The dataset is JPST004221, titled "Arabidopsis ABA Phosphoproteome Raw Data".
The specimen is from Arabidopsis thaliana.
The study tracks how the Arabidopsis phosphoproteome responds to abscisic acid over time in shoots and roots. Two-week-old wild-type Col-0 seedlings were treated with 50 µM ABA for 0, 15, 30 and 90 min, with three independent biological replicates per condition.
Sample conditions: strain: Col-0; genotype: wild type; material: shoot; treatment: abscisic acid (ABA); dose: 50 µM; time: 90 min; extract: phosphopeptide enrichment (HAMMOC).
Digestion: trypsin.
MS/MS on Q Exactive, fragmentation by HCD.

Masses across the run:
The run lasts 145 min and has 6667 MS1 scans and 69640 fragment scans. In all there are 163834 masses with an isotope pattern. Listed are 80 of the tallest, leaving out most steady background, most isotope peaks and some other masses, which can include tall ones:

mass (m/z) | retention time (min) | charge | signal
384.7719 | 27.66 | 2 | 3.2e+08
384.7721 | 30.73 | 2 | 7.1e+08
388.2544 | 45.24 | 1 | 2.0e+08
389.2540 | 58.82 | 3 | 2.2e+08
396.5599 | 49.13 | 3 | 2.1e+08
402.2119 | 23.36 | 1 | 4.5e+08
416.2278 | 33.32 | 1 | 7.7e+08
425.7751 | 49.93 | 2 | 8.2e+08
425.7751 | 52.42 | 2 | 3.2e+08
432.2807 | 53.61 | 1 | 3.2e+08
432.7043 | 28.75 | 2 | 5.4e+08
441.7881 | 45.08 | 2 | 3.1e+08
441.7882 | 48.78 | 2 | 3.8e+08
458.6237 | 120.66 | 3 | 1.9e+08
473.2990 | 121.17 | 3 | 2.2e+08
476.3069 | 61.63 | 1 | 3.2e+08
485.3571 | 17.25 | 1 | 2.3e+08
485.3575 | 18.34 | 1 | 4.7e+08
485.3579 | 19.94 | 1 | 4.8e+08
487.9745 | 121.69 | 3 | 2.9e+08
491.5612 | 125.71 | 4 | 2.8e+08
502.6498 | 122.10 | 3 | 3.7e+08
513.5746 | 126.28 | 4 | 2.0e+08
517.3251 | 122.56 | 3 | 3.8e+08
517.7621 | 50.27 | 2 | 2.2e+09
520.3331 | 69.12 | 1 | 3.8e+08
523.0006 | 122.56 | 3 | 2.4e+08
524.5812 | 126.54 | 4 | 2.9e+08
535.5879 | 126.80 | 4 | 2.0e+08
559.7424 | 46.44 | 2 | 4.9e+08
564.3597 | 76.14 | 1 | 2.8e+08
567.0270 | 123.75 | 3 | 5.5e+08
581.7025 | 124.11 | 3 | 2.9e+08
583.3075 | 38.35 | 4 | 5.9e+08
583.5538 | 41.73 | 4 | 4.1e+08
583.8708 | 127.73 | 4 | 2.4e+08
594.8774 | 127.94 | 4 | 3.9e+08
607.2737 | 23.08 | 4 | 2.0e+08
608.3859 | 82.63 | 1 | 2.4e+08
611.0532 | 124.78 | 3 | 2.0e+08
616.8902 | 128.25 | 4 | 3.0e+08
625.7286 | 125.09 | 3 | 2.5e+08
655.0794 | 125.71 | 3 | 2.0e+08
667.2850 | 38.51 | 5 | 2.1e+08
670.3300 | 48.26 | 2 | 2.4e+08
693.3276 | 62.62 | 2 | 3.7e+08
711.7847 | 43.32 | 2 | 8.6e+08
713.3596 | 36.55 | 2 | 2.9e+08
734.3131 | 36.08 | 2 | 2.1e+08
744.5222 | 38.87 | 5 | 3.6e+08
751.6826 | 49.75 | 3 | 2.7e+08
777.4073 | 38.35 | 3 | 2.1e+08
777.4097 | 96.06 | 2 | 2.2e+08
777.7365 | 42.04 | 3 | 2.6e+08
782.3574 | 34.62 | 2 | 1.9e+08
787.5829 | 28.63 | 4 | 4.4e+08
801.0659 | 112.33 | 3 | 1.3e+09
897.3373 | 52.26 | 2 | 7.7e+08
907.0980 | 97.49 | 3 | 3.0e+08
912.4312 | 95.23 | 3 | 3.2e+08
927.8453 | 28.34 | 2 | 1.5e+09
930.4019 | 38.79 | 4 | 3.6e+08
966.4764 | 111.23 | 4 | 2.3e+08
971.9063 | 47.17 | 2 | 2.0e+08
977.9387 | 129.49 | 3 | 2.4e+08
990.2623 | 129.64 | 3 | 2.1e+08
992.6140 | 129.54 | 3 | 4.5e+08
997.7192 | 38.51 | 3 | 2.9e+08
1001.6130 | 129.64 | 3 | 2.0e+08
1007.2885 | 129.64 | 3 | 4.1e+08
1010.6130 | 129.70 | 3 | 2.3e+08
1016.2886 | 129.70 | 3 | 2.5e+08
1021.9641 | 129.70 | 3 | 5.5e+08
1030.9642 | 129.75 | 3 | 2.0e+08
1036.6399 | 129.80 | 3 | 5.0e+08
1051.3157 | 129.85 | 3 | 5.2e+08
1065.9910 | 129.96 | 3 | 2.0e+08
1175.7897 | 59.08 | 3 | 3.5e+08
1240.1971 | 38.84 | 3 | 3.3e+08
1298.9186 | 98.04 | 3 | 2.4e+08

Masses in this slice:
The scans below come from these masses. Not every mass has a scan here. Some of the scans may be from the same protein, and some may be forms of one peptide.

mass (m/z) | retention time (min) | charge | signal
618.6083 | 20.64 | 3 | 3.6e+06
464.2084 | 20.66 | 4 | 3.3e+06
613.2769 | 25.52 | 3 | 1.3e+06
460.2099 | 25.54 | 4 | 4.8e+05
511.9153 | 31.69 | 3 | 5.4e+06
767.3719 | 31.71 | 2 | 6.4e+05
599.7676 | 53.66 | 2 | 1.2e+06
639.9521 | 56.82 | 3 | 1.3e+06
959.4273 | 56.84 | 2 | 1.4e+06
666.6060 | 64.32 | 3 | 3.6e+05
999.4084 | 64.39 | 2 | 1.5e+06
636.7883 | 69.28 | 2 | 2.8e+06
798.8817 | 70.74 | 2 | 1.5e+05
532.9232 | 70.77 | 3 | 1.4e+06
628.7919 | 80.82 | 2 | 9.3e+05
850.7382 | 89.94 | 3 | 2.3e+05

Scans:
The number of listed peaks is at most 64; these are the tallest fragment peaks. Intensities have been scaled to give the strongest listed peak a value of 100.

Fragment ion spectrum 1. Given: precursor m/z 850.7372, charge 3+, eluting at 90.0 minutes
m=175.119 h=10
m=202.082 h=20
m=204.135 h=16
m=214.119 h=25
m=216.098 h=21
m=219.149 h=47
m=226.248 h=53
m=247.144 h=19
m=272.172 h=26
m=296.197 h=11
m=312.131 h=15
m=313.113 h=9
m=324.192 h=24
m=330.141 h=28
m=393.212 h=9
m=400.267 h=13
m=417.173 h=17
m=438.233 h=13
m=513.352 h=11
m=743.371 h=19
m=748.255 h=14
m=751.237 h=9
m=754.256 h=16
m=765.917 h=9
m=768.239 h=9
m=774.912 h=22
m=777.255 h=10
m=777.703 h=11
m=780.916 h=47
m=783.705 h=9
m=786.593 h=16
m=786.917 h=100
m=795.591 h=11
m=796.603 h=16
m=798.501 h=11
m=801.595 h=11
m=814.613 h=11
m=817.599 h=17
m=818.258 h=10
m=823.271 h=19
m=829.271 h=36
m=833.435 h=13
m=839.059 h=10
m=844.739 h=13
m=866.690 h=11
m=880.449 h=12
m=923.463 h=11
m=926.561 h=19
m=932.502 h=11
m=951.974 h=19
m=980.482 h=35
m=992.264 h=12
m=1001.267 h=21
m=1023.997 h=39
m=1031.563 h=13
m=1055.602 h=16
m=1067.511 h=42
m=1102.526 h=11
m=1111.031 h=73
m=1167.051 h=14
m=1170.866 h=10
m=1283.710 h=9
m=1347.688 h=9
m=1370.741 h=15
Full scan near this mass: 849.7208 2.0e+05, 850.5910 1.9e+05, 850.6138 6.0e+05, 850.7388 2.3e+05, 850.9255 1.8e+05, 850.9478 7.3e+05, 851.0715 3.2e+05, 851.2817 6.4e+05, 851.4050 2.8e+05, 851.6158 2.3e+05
Candidate: NSQSSSGGSSDWSEVEGAWVLKPR [99%]
Fragment ions: 1111.031 (y21²⁺), 1067.511 (y20²⁺), 1023.997 (y19²⁺), 980.482 (y18²⁺), 330.141 (b3), 272.172 (y2), 202.082 (b2), 926.561 (y8), 951.974 (y17²⁺), 417.173 (b4), 1055.602 (y9), 1370.741 (y12), 312.131 (b3-H2O), 400.267 (y3), 923.463 (y16²⁺), 798.501 (y6), 513.352 (y4), 1102.526 (y21-NH3²⁺), 175.119 (y1), 1283.710 (y11), 783.705 (y22³⁺), 313.113 (b3-NH3)

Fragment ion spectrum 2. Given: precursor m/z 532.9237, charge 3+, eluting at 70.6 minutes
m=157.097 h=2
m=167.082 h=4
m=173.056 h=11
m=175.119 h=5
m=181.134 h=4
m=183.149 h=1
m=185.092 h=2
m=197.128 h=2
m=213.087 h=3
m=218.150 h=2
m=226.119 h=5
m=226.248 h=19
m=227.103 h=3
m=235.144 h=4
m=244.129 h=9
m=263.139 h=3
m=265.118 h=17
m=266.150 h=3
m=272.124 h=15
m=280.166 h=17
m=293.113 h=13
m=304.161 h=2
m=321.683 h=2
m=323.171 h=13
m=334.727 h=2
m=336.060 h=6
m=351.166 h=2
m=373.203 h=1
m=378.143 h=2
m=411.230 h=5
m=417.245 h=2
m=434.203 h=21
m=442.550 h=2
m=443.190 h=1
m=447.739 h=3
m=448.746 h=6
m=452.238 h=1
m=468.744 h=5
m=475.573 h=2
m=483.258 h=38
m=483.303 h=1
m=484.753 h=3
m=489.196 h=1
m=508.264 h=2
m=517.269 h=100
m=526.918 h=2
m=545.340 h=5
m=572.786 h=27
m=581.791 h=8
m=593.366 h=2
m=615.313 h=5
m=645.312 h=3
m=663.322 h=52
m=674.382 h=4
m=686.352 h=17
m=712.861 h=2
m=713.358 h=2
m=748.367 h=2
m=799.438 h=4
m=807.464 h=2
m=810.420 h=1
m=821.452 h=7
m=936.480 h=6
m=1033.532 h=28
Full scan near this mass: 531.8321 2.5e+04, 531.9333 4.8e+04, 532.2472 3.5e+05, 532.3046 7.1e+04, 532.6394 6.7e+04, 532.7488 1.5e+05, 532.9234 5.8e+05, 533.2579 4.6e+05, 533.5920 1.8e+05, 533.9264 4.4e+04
Candidate: DGVYEPDFEKLER [99%]
Fragment ions: 517.269 (y8²⁺), 663.322 (y10²⁺), 1033.532 (y8), 572.786 (y9-H2O²⁺), 265.118 (internal YE-CO), 272.124 (b3), 293.113 (internal YE), 173.056 (b2), 244.129 (a3), 581.791 (y9²⁺), 821.452 (y6), 936.480 (y7), 175.119 (y1), 545.340 (y4), 411.230 (y6²⁺), 468.744 (y7²⁺), 235.144 (internal VY-CO), 674.382 (y5), 213.087 (internal PD), 227.103 (internal EP), 263.139 (internal VY), 417.245 (y3), 442.550 (y10³⁺), 713.358 (y11²⁺+i), 508.264 (y8-H2O²⁺), 304.161 (y2), 475.573 (y11³⁺), 712.861 (y11²⁺), 526.918 (p-H2O³⁺), 185.092 (internal PD-CO), 157.097 (internal GV), 489.196 (internal EPDF)

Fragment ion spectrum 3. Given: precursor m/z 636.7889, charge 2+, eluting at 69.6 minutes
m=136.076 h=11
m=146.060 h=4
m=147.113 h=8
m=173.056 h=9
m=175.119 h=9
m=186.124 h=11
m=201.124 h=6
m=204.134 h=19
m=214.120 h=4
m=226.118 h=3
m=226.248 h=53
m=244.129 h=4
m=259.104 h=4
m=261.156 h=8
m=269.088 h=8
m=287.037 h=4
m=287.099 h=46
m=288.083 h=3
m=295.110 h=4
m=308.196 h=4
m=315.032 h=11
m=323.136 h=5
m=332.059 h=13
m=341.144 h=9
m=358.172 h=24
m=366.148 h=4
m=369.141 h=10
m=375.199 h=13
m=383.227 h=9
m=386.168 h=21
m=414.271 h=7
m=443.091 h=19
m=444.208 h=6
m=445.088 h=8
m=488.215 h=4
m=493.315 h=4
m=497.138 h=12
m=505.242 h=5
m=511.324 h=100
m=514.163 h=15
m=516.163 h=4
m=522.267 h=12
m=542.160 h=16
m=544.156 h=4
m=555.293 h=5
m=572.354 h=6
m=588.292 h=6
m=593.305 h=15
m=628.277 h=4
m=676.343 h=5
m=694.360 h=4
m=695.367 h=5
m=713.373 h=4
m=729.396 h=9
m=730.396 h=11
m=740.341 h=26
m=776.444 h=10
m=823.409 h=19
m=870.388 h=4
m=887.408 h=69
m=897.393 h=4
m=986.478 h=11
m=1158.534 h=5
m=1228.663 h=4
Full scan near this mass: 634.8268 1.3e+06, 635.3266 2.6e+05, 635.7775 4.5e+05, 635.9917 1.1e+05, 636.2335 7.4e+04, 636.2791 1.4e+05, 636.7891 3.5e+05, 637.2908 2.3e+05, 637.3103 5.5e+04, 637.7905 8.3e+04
Candidate: N[Deamidated]GNVFM[Oxidation]AFNNK [98%]
Fragment ions: 887.408 (y7), 287.099 (b3), 740.341 (y6), 358.172 (y3-NH3), 386.168 (b4), 823.409 (y7-CH4SO), 593.305 (y5), 375.199 (y3), 522.267 (y4), 986.478 (y8), 369.141 (b4-NH3), 173.056 (b2), 261.156 (y2), 147.113 (y1), 269.088 (b3-H2O), 444.208 (y7²⁺), 505.242 (y4-NH3), 676.343 (y6-CH4SO), 259.104 (a3), 628.277 (p-NH3²⁺), 244.129 (y2-NH3), 366.148 (internal FM[Oxidation]A), 870.388 (y7-NH3)

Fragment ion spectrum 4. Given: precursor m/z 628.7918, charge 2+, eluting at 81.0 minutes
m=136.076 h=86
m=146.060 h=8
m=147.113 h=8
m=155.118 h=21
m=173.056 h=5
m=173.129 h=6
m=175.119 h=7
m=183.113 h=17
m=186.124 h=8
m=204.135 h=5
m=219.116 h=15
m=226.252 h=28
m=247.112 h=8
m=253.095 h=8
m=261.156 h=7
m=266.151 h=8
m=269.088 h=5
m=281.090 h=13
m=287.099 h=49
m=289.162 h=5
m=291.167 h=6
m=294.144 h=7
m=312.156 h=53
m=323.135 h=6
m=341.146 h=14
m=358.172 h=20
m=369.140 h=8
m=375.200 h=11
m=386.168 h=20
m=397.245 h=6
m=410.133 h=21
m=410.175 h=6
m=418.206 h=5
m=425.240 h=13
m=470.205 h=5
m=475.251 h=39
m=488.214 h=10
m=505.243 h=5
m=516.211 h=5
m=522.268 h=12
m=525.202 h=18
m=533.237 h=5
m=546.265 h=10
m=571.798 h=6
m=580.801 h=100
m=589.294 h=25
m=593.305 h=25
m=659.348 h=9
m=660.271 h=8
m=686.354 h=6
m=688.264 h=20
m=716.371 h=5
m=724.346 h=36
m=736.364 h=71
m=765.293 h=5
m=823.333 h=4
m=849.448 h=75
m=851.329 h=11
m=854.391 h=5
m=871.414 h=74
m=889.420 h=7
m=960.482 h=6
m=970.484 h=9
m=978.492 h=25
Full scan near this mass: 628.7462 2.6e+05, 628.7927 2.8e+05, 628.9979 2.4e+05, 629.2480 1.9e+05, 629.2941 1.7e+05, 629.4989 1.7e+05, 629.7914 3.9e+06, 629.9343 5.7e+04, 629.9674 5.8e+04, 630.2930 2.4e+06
Relative to scan 3, this peptide measures about 15.99 Da lighter. Recurring here: that scan's b2, b3, b4, y1, y2, y3, y4 and y5. Shifted by that mass: scan 3's y6 to 724.346, y7 to 871.414, y8 to 970.484.
Candidate: N[Deamidated]GNVFMAFNNK [98%]
Fragment ions: 871.414 (y7), 287.099 (b3), 724.346 (y6), 593.305 (y5), 386.168 (b4), 358.172 (y3-NH3), 522.268 (y4), 375.200 (y3), 970.484 (y8), 369.140 (b4-NH3), 147.113 (y1), 261.156 (y2), 418.206 (internal GNVF), 173.056 (b2), 533.237 (b5), 516.211 (b5-NH3), 854.391 (y7-NH3), 269.088 (b3-H2O), 505.243 (y4-NH3)

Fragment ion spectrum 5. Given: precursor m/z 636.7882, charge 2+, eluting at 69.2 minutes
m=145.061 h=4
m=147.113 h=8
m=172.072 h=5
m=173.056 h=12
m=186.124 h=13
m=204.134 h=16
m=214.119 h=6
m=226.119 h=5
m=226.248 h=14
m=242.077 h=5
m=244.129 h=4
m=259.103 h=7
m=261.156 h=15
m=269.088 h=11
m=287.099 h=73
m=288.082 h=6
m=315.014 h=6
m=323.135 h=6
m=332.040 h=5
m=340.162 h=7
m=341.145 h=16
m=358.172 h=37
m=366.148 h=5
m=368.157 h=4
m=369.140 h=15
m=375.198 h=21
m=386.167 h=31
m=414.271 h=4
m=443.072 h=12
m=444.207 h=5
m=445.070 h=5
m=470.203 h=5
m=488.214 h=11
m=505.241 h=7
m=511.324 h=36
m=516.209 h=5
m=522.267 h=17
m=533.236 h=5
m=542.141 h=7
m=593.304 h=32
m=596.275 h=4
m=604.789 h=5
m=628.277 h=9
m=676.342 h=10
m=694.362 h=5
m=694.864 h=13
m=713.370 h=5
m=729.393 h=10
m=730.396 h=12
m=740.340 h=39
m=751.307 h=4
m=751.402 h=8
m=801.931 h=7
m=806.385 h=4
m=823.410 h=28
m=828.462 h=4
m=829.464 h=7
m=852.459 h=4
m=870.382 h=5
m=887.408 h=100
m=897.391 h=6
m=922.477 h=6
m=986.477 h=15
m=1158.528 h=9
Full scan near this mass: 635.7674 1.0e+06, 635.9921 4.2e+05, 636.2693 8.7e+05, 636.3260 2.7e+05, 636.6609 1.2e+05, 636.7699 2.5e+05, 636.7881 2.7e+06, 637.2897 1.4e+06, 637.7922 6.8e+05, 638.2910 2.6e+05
Same precursor as scan 3 and at about the same time. The peaks in common include scan 3's y2, y3, y4, y5, y6, y7, y7²⁺ and y8.
Candidate: N[Deamidated]GNVFM[Oxidation]AFNNK [75%]; or NGN[Deamidated]VFM[Oxidation]AFNNK [20%]
The doubt is over which residue is modified.
Fragment ions under the best match: 887.408 (y7), 287.099 (b3), 740.340 (y6), 358.172 (y3-NH3), 593.304 (y5), 386.167 (b4), 823.410 (y7-CH4SO), 375.198 (y3), 522.267 (y4), 369.140 (b4-NH3), 261.156 (y2), 986.477 (y8), 186.124 (internal NV-CO), 173.056 (b2), 269.088 (b3-H2O), 676.342 (y6-CH4SO), 628.277 (p-NH3²⁺), 147.113 (y1), 505.241 (y4-NH3), 259.103 (a3), 922.477 (y8-CH4SO), 214.119 (internal NV), 533.236 (b5), 870.382 (y7-NH3), 604.789 (p-CH4SO²⁺), 516.209 (b5-NH3), 172.072 (internal GN), 366.148 (internal FM[Oxidation]A), 444.207 (y7²⁺), 751.307 (b7), 368.157 (b4-H2O), 145.061 (a2), 244.129 (y2-NH3)

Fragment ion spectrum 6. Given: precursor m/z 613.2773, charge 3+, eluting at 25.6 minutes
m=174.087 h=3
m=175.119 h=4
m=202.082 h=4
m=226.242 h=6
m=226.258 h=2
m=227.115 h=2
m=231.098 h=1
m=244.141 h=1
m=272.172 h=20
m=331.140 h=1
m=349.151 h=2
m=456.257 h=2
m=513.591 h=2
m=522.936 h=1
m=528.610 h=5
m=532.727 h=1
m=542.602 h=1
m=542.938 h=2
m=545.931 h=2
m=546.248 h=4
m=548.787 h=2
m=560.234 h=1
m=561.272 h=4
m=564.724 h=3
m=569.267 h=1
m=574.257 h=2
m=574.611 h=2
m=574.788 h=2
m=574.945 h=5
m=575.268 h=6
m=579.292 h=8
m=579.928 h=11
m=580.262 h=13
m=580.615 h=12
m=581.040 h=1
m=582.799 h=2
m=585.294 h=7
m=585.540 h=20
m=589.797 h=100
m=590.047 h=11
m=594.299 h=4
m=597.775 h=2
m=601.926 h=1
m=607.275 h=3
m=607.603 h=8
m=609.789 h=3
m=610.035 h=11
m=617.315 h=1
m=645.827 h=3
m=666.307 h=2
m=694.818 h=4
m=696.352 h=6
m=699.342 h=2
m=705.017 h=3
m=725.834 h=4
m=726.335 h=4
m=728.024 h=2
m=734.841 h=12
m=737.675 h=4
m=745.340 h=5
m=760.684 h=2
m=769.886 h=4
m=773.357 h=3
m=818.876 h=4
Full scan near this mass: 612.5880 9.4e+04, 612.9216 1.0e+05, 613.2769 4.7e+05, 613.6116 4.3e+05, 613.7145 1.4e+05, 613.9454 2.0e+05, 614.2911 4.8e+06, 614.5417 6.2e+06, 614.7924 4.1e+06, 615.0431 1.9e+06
Candidate: NSFTGHGMGDRPKT[Phospho]PR [99%]
Fragment ions: 272.172 (y2), 580.615 (p-H3PO4³⁺), 734.841 (b14-H3PO4²⁺), 607.603 (p-NH3³⁺), 696.352 (y13-H3PO4²⁺), 745.340 (y13²⁺), 818.876 (y14²⁺), 694.818 (y12²⁺), 546.248 (y14³⁺), 175.119 (y1), 202.082 (b2), 769.886 (y14-H3PO4²⁺), 607.275 (p-H2O³⁺), 174.087 (a2), 645.827 (y12-H3PO4²⁺), 349.151 (b3), 548.787 (y10-H3PO4²⁺), 597.775 (y10²⁺), 666.307 (y11²⁺), 331.140 (b3-H2O), 569.267 (y9²⁺), 617.315 (y11-H3PO4²⁺)

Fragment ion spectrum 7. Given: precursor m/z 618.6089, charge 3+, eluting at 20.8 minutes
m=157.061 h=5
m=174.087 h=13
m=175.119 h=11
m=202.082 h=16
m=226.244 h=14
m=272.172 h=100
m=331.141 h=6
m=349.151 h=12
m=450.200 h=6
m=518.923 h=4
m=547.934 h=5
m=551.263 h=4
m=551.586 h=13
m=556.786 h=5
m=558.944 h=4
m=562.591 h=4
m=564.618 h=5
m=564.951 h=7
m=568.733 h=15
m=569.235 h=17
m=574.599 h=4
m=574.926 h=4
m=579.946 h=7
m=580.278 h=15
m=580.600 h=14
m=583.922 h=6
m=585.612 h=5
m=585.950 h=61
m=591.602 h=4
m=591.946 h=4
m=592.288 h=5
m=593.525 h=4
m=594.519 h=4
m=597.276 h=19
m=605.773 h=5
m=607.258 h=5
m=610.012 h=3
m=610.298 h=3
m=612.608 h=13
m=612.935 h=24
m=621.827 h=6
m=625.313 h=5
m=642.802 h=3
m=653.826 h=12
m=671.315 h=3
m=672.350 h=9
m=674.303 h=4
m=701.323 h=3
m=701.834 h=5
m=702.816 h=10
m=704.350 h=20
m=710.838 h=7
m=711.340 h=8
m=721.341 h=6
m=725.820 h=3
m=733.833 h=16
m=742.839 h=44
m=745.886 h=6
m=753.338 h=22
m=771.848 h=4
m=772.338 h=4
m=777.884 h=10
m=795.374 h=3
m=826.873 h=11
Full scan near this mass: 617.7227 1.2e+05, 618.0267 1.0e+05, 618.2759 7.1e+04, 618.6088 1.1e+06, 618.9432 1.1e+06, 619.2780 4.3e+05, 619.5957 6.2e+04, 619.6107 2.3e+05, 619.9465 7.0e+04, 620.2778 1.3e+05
Relative to scan 6, the neutral mass is about 15.99 Da heavier. Recurring here: that scan's b2, b3, y1 and y2. Moved by the same mass, divided by the ion's charge: that scan's y10²⁺ to 605.773, y11²⁺ to 674.303, y12²⁺ to 702.816, y13²⁺ to 753.338, y14²⁺ to 826.873.
Candidate: NSFTGHGM[Oxidation]GDRPKT[Phospho]PR [99%]
Fragment ions: 272.172 (y2), 585.950 (p-H3PO4³⁺), 742.839 (b14-H3PO4²⁺), 612.935 (p-NH3³⁺), 753.338 (y13²⁺), 704.350 (y13-H3PO4²⁺), 597.276 (p-CH4SO³⁺), 202.082 (b2), 612.608 (p-H2O³⁺), 174.087 (a2), 551.586 (y14³⁺), 349.151 (b3), 653.826 (y12-H3PO4²⁺), 175.119 (y1), 826.873 (y14²⁺), 777.884 (y14-H3PO4²⁺), 702.816 (y12²⁺), 721.341 (y13-CH4SO²⁺), 450.200 (b4), 331.141 (b3-H2O), 625.313 (y11-H3PO4²⁺), 605.773 (y10²⁺), 556.786 (y10-H3PO4²⁺), 674.303 (y11²⁺), 701.323 (b13²⁺)

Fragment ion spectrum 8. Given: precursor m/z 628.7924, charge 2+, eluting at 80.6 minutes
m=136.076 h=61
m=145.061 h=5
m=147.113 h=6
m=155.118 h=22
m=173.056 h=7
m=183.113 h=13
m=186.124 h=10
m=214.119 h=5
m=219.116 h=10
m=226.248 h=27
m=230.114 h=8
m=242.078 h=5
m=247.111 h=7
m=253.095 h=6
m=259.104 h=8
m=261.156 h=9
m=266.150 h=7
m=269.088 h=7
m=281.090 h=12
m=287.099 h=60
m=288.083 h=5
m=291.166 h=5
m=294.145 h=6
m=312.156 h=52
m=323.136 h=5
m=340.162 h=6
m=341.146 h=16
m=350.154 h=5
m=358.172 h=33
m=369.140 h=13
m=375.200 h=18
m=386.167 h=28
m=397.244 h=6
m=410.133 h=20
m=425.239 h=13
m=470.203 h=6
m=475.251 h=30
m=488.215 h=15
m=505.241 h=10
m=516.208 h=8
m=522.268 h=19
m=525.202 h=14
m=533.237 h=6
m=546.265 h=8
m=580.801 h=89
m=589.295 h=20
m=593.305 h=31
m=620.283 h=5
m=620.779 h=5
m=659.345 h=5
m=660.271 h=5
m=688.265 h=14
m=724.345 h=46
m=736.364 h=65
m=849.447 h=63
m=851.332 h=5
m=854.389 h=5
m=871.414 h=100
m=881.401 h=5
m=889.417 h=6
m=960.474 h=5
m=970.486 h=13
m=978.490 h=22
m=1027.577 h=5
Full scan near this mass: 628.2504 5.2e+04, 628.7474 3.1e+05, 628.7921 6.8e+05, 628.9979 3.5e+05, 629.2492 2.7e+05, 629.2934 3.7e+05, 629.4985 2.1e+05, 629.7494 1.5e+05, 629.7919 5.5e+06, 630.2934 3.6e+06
Same precursor as scan 4 and at about the same time. Recurring here: scan 4's y1, y2, y3, y4, y5, y6, y7 and y8.
Candidate: N[Deamidated]GNVFMAFNNK [98%]
Fragment ions: 871.414 (y7), 287.099 (b3), 724.345 (y6), 358.172 (y3-NH3), 593.305 (y5), 386.167 (b4), 522.268 (y4), 375.200 (y3), 970.486 (y8), 369.140 (b4-NH3), 505.241 (y4-NH3), 261.156 (y2), 259.104 (a3), 516.208 (b5-NH3), 173.056 (b2), 269.088 (b3-H2O), 533.237 (b5), 147.113 (y1), 854.389 (y7-NH3), 145.061 (a2), 620.283 (p-NH3²⁺), 350.154 (internal FMA)

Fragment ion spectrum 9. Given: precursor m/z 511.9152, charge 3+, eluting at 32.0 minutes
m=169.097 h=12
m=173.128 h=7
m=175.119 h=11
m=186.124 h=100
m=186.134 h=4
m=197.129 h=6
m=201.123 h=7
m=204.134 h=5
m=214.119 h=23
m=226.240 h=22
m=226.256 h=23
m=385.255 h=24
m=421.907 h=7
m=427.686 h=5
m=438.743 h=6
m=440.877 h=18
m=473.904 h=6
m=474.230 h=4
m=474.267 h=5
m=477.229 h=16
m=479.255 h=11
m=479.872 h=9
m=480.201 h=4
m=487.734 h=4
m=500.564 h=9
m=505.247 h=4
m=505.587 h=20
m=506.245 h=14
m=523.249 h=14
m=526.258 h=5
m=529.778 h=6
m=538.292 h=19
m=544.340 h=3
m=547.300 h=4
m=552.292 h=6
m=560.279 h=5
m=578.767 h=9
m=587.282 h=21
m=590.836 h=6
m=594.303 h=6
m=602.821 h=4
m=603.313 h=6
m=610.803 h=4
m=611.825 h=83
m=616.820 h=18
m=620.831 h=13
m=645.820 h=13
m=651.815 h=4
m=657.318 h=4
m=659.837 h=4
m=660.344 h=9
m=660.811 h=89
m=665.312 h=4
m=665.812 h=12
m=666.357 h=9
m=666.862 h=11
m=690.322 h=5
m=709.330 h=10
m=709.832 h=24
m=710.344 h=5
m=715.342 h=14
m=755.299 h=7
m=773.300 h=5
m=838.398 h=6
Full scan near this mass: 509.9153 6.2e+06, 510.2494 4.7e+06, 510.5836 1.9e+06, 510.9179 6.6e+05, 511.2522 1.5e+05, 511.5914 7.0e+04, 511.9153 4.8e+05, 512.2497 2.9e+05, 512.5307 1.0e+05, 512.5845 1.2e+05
Candidate: NVFQAHRES[Phospho]PIR [99%]
Fragment ions: 186.124 (a2), 660.811 (y10²⁺), 611.825 (y10-H3PO4²⁺), 385.255 (y3), 214.119 (b2), 587.282 (y9²⁺), 538.292 (y9-H3PO4²⁺), 440.877 (y10³⁺), 523.249 (y8²⁺), 506.245 (p-NH3³⁺), 175.119 (y1), 479.255 (p-H3PO4³⁺), 578.767 (y9-NH3²⁺), 473.904 (y11³⁺), 438.743 (y7-H3PO4²⁺), 710.344 (y11²⁺), 474.267 (y8-H3PO4²⁺), 526.258 (b9-H3PO4²⁺), 560.279 (b5), 487.734 (y7²⁺), 651.815 (y10-H2O²⁺)

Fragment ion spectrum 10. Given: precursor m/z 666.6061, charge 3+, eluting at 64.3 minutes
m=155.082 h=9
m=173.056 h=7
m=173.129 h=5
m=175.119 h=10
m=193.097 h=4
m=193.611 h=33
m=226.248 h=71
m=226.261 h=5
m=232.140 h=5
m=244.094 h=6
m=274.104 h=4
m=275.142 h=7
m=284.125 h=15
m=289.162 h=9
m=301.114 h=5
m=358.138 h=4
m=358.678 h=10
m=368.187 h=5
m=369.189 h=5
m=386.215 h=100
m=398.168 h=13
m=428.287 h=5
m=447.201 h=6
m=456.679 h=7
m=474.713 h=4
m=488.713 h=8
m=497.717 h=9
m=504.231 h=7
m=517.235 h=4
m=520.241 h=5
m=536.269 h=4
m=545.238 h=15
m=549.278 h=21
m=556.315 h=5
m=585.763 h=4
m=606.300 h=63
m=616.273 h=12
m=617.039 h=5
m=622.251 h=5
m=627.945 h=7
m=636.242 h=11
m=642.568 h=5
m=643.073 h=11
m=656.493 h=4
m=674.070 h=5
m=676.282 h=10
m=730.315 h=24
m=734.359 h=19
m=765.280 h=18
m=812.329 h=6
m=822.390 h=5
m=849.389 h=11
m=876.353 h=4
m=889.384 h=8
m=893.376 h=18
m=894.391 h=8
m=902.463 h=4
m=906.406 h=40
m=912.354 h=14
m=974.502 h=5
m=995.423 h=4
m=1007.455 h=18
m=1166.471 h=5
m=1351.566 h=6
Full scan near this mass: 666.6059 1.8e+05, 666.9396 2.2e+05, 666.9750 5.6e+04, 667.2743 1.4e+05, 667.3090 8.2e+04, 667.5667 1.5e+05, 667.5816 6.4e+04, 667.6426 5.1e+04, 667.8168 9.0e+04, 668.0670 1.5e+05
Candidate: T[Phospho]AENFANYTGDQGYPGGR [99%]
Fragment ions: 386.215 (y4), 606.300 (y6), 906.406 (y9), 193.611 (y4²⁺), 730.315 (b7-H3PO4), 549.278 (y5), 734.359 (y7), 893.376 (b8-H3PO4), 1007.455 (y10), 545.238 (b5-H3PO4), 284.125 (b3-H3PO4), 398.168 (b4-H3PO4), 616.273 (b6-H3PO4), 849.389 (y8), 175.119 (y1), 155.082 (b2-H3PO4), 289.162 (y3), 889.384 (y9-NH3), 173.056 (internal GD), 504.231 (y10²⁺), 275.142 (y5²⁺), 1351.566 (b13-H3PO4), 447.201 (internal NFAN), 244.094 (internal EN), 369.189 (y4-NH3), 301.114 (internal GDQ), 1166.471 (b11-H3PO4), 232.140 (y2), 585.763 (y11²⁺), 358.138 (internal GDQG), 274.104 (internal TGD)

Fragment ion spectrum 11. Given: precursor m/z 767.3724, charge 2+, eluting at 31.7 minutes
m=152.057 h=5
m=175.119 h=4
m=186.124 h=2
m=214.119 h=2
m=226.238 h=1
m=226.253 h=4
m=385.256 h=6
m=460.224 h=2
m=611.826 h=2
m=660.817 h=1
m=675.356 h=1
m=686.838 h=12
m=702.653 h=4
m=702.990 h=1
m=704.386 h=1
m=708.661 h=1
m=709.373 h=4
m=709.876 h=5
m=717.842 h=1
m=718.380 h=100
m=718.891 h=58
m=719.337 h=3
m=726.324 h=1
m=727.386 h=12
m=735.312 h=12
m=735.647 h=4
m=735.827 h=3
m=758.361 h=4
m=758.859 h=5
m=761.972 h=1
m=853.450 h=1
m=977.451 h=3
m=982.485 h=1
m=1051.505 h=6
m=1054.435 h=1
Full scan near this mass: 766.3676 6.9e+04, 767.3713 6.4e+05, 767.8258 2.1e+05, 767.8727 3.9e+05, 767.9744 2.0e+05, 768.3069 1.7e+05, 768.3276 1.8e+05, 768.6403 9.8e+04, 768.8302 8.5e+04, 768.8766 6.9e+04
Same neutral mass as scan 9, in a different charge state and at about the same time. Recurring here: scan 9's b2, y1, y3 and y10²⁺.
Candidate: NVFQAHRES[Phospho]PIR [90%]
Fragment ions: 718.380 (p-H3PO4²⁺), 385.256 (y3), 1051.505 (b9-H3PO4), 758.859 (p-NH3²⁺), 175.119 (y1), 758.361 (p-H2O²⁺), 186.124 (a2), 214.119 (b2), 611.826 (y10-H3PO4²⁺), 982.485 (b8), 660.817 (y10²⁺), 853.450 (b7)

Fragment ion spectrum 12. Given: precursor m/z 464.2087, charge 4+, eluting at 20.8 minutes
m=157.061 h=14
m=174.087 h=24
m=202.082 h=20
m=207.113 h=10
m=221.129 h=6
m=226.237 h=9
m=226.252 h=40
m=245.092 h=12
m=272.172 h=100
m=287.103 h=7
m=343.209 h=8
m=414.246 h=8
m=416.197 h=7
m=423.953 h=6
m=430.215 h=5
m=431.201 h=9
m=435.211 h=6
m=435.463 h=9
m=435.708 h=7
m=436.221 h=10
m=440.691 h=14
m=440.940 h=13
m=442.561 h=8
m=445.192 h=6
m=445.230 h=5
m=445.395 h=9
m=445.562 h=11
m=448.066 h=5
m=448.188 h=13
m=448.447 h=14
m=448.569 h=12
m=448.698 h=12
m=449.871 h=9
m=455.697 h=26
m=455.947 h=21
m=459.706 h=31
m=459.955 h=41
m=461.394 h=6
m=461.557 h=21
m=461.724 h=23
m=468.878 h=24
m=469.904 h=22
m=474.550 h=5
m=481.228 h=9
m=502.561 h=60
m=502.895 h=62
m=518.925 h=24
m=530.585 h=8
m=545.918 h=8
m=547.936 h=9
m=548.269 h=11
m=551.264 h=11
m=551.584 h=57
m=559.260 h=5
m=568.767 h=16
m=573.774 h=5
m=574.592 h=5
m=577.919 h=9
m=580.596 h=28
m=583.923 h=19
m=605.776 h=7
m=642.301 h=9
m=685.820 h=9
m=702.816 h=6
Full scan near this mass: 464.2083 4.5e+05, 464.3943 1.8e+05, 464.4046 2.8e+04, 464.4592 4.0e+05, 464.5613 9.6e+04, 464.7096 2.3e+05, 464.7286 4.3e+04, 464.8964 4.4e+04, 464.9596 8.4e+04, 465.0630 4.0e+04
The same neutral mass as scan 7, at another charge and at about the same time. Shared peaks include scan 7's b2, y2, y10²⁺, y12²⁺ and y14³⁺.
Candidate: NSFTGHGM[Oxidation]GDRPKT[Phospho]PR [85%]
Fragment ions: 272.172 (y2), 502.895 (y13³⁺+i), 502.561 (y13³⁺), 551.584 (y14³⁺), 459.955 (p-NH3⁴⁺), 459.706 (p-H2O⁴⁺), 580.596 (y15³⁺), 174.087 (a2), 468.878 (y12³⁺), 202.082 (b2), 449.871 (y11³⁺), 605.776 (y10²⁺), 702.816 (y12²⁺), 573.774 (y10-CH4SO²⁺)

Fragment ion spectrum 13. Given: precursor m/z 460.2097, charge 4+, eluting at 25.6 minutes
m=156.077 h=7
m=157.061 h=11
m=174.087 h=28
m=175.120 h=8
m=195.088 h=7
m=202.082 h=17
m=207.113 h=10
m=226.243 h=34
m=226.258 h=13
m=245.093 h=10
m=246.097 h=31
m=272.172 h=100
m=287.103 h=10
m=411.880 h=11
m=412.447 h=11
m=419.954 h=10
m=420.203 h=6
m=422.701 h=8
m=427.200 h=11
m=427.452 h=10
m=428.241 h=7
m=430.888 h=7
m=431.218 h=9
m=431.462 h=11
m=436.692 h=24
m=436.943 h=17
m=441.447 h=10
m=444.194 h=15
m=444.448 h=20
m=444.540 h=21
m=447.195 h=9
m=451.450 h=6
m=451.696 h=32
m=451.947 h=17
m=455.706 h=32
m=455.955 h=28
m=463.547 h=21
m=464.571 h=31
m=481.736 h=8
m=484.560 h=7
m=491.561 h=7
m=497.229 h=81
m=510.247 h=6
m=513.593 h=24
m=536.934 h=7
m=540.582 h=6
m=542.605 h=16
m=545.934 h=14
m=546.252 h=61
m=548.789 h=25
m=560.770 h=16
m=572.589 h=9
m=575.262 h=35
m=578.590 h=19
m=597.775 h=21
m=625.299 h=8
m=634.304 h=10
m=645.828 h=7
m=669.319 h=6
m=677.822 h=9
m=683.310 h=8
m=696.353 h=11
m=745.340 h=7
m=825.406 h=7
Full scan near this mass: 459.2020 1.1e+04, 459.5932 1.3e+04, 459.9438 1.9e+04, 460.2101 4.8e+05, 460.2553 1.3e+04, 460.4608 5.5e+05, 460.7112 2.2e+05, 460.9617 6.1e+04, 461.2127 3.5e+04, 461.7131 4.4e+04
The same neutral mass as scan 6, at another charge and at about the same time. Shared peaks include scan 6's b2, y1, y2, y10²⁺, y13²⁺ and y14³⁺.
Candidate: NSFTGHGMGDRPKT[Phospho]PR [99%]
Fragment ions: 272.172 (y2), 497.229 (y13³⁺), 546.252 (y14³⁺), 575.262 (y15³⁺), 455.706 (p-H2O⁴⁺), 174.087 (a2), 455.955 (p-NH3⁴⁺), 548.789 (y10-H3PO4²⁺), 463.547 (y12³⁺), 597.775 (y10²⁺), 444.540 (y11³⁺), 202.082 (b2), 696.353 (y13-H3PO4²⁺), 175.120 (y1), 645.828 (y12-H3PO4²⁺), 745.340 (y13²⁺), 195.088 (internal GH)

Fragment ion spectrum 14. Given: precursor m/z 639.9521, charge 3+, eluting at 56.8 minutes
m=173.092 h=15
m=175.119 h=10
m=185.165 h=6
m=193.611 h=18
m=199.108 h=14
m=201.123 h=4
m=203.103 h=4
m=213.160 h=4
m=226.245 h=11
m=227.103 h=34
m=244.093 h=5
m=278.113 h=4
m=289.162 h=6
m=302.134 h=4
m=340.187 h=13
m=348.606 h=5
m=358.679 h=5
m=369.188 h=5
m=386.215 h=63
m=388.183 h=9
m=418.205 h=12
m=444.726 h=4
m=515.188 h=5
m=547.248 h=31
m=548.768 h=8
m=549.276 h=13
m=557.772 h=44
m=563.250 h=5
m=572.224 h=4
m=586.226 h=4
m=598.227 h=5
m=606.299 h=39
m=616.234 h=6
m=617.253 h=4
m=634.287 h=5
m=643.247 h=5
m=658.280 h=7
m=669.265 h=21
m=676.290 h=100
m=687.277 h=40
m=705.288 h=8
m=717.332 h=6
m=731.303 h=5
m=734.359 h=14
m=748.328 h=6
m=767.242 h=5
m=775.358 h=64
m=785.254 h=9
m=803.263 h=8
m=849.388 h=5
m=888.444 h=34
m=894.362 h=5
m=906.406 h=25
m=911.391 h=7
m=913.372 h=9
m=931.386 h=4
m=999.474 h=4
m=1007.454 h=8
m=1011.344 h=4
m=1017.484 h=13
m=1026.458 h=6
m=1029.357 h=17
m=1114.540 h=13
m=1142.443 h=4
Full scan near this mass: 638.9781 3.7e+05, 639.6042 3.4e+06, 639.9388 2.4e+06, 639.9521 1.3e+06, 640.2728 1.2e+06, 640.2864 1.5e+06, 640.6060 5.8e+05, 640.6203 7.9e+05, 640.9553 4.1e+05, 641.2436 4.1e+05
Compared with scan 10, the neutral mass is about 79.96 Da lighter. The peaks in common include that scan's y4, y4²⁺, y5, y6, y7, y8, y9 and y10.
Candidate: TAENFANYTGDQGYPGGR [99%]
Fragment ions: 386.215 (y4), 606.299 (y6), 906.406 (y9), 193.611 (y4²⁺), 173.092 (b2), 734.359 (y7), 549.276 (y5), 175.119 (y1), 1007.454 (y10), 911.391 (b8), 748.328 (b7), 289.162 (y3), 717.332 (y7-NH3), 634.287 (b6), 849.388 (y8), 731.303 (b7-NH3), 369.188 (y4-NH3), 563.250 (b5), 894.362 (b8-NH3), 302.134 (b3), 617.253 (b6-NH3)

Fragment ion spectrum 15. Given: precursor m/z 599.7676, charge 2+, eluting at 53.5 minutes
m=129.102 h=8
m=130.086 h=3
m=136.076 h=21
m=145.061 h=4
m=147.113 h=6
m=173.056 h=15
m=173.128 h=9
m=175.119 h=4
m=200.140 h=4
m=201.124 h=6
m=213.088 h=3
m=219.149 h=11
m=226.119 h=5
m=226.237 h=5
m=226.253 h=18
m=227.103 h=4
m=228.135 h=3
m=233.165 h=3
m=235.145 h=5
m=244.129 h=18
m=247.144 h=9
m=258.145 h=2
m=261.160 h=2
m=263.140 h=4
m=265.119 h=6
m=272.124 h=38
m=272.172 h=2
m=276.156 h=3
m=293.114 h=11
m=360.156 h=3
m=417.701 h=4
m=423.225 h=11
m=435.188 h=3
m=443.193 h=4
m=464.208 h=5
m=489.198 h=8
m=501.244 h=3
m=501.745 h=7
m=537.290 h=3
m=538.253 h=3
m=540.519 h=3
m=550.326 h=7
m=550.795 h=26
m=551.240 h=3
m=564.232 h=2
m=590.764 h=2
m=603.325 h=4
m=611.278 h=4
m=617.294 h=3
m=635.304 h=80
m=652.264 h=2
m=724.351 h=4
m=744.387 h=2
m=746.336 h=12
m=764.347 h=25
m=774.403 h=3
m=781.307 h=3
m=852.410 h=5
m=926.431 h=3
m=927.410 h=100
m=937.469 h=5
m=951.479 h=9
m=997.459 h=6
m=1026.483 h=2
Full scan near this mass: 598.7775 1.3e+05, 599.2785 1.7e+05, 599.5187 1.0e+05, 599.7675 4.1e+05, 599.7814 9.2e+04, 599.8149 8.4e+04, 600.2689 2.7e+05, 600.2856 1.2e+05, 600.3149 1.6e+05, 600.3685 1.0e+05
Compared with scan 2, the neutral mass is about 398.23 Da lighter. Recurring here: scan 2's b2 and b3. Shifted by that mass: scan 2's y4 to 147.113 (y1 here), y5 to 276.156 (y2 here), y6 to 423.225 (y3 here), y7 to 538.253 (y4 here), y8 to 635.304 (y5 here).
Candidate: DGVYEPDFEK [99%]
Fragment ions: 927.410 (y7), 635.304 (y5), 272.124 (b3), 764.347 (y6), 136.076 (immonium Y), 244.129 (a3), 173.056 (b2), 746.336 (y6-H2O), 293.114 (internal YE), 423.225 (y3), 129.102 (y1-H2O), 489.198 (internal EPDF), 265.119 (internal YE-CO), 147.113 (y1), 235.145 (internal VY-CO), 464.208 (y7²⁺), 263.140 (internal VY), 145.061 (a2), 227.103 (internal EP), 213.088 (internal PD), 360.156 (internal PDF), 435.188 (b4), 538.253 (y4), 617.294 (y5-H2O), 276.156 (y2), 130.086 (y1-NH3), 1026.483 (y8), 564.232 (b5), 258.145 (y2-H2O), 590.764 (p-H2O²⁺)

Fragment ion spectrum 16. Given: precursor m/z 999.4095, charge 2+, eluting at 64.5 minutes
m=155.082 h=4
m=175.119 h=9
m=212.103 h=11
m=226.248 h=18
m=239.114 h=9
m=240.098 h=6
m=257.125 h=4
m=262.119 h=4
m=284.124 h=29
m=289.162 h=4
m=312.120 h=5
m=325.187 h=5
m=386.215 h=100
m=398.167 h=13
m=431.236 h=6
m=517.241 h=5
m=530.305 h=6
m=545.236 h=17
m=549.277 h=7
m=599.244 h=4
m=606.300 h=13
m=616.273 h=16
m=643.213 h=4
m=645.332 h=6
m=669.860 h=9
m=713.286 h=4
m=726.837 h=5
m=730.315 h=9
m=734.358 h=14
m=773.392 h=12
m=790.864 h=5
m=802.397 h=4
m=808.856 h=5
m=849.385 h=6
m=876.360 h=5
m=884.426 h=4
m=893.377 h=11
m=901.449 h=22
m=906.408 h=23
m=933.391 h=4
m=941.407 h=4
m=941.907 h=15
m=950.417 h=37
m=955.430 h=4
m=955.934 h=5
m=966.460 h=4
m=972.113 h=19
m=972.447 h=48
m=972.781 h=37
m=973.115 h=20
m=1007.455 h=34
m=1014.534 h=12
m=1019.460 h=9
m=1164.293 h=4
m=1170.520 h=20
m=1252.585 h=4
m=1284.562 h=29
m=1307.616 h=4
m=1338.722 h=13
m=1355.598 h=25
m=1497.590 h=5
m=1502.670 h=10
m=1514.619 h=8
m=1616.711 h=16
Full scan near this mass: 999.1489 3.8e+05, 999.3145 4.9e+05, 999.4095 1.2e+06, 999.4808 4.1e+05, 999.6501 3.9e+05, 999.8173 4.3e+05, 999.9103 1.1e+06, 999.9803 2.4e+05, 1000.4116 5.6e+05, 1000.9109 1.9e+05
The same neutral mass as scan 10, in a different charge state and at about the same time. Recurring here: that scan's y3, y4, y5, y6, y7, y8, y9 and y10.
Candidate: T[Phospho]AENFANYTGDQGYPGGR [99%]
Fragment ions: 386.215 (y4), 950.417 (p-H3PO4²⁺), 1007.455 (y10), 1284.562 (y12), 284.124 (b3-H3PO4), 1355.598 (y13), 906.408 (y9), 1170.520 (y11), 545.236 (b5-H3PO4), 1616.711 (y15), 616.273 (b6-H3PO4), 734.358 (y7), 606.300 (y6), 398.167 (b4-H3PO4), 212.103 (internal PGG), 893.377 (b8-H3PO4), 1502.670 (y14), 175.119 (y1), 730.315 (b7-H3PO4), 1514.619 (b14-H3PO4), 549.277 (y5), 849.385 (y8), 808.856 (y15²⁺), 262.119 (internal NF), 643.213 (b5), 155.082 (b2-H3PO4), 289.162 (y3)

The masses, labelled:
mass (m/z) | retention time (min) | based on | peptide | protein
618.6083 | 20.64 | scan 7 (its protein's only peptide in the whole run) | NSFTGHGM[Oxidation]GDRPKT[Phospho]PR | YUP8H12R.13 (rests on one peptide)
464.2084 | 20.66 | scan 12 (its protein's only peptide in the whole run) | NSFTGHGM[Oxidation]GDRPKT[Phospho]PR | YUP8H12R.13 (rests on one peptide)
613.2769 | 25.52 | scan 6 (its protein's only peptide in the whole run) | NSFTGHGMGDRPKT[Phospho]PR | YUP8H12R.13 (rests on one peptide)
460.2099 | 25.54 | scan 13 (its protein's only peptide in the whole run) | NSFTGHGMGDRPKT[Phospho]PR | YUP8H12R.13 (rests on one peptide)
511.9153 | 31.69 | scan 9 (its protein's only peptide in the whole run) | NVFQAHRES[Phospho]PIR | Nuclear transport factor 2 (NTF2) family protein with RNA binding (RRM-RBD-RNP motifs) domain-containing protein (F4IT98) (rests on one peptide)
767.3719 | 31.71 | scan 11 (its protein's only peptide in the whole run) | NVFQAHRES[Phospho]PIR | Nuclear transport factor 2 (NTF2) family protein with RNA binding (RRM-RBD-RNP motifs) domain-containing protein (F4IT98) (rests on one peptide)
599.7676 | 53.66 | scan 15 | DGVYEPDFEK | Chlorophyll a-b binding protein, chloroplastic (A0A654EA44)
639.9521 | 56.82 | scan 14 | TAENFANYTGDQGYPGGR | Chlorophyll a-b binding protein, chloroplastic (A0A654EA44)
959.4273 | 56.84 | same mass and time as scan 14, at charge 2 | TAENFANYTGDQGYPGGR | Chlorophyll a-b binding protein, chloroplastic (A0A654EA44)
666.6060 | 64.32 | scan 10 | T[Phospho]AENFANYTGDQGYPGGR | Chlorophyll a-b binding protein, chloroplastic (A0A654EA44)
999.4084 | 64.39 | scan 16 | T[Phospho]AENFANYTGDQGYPGGR | Chlorophyll a-b binding protein, chloroplastic (A0A654EA44)
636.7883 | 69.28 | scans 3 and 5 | N[Deamidated]GNVFM[Oxidation]AFNNK | MCA23.20
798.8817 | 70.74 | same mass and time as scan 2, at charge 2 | DGVYEPDFEKLER | Chlorophyll a-b binding protein, chloroplastic (A0A654EA44)
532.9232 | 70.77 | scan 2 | DGVYEPDFEKLER | Chlorophyll a-b binding protein, chloroplastic (A0A654EA44)
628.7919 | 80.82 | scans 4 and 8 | N[Deamidated]GNVFMAFNNK | MCA23.20
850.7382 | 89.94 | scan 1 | NSQSSSGGSSDWSEVEGAWVLKPR | MCA23.20

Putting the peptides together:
- Scans 1, 3, 4, 5 and 8: 2 peptides of AT5g47860/MCA23_20 (MCA23.20, Q9FIJ5). These scans cover residues 78-101 and 201-211 of its 431 residues.
- Scans 2, 10, 14, 15 and 16: 3 peptides of Chlorophyll a-b binding protein, chloroplastic (AN1_LOCUS1714, A0A654EA44). These scans cover residues 181-198 and 211-223 of its 258 residues.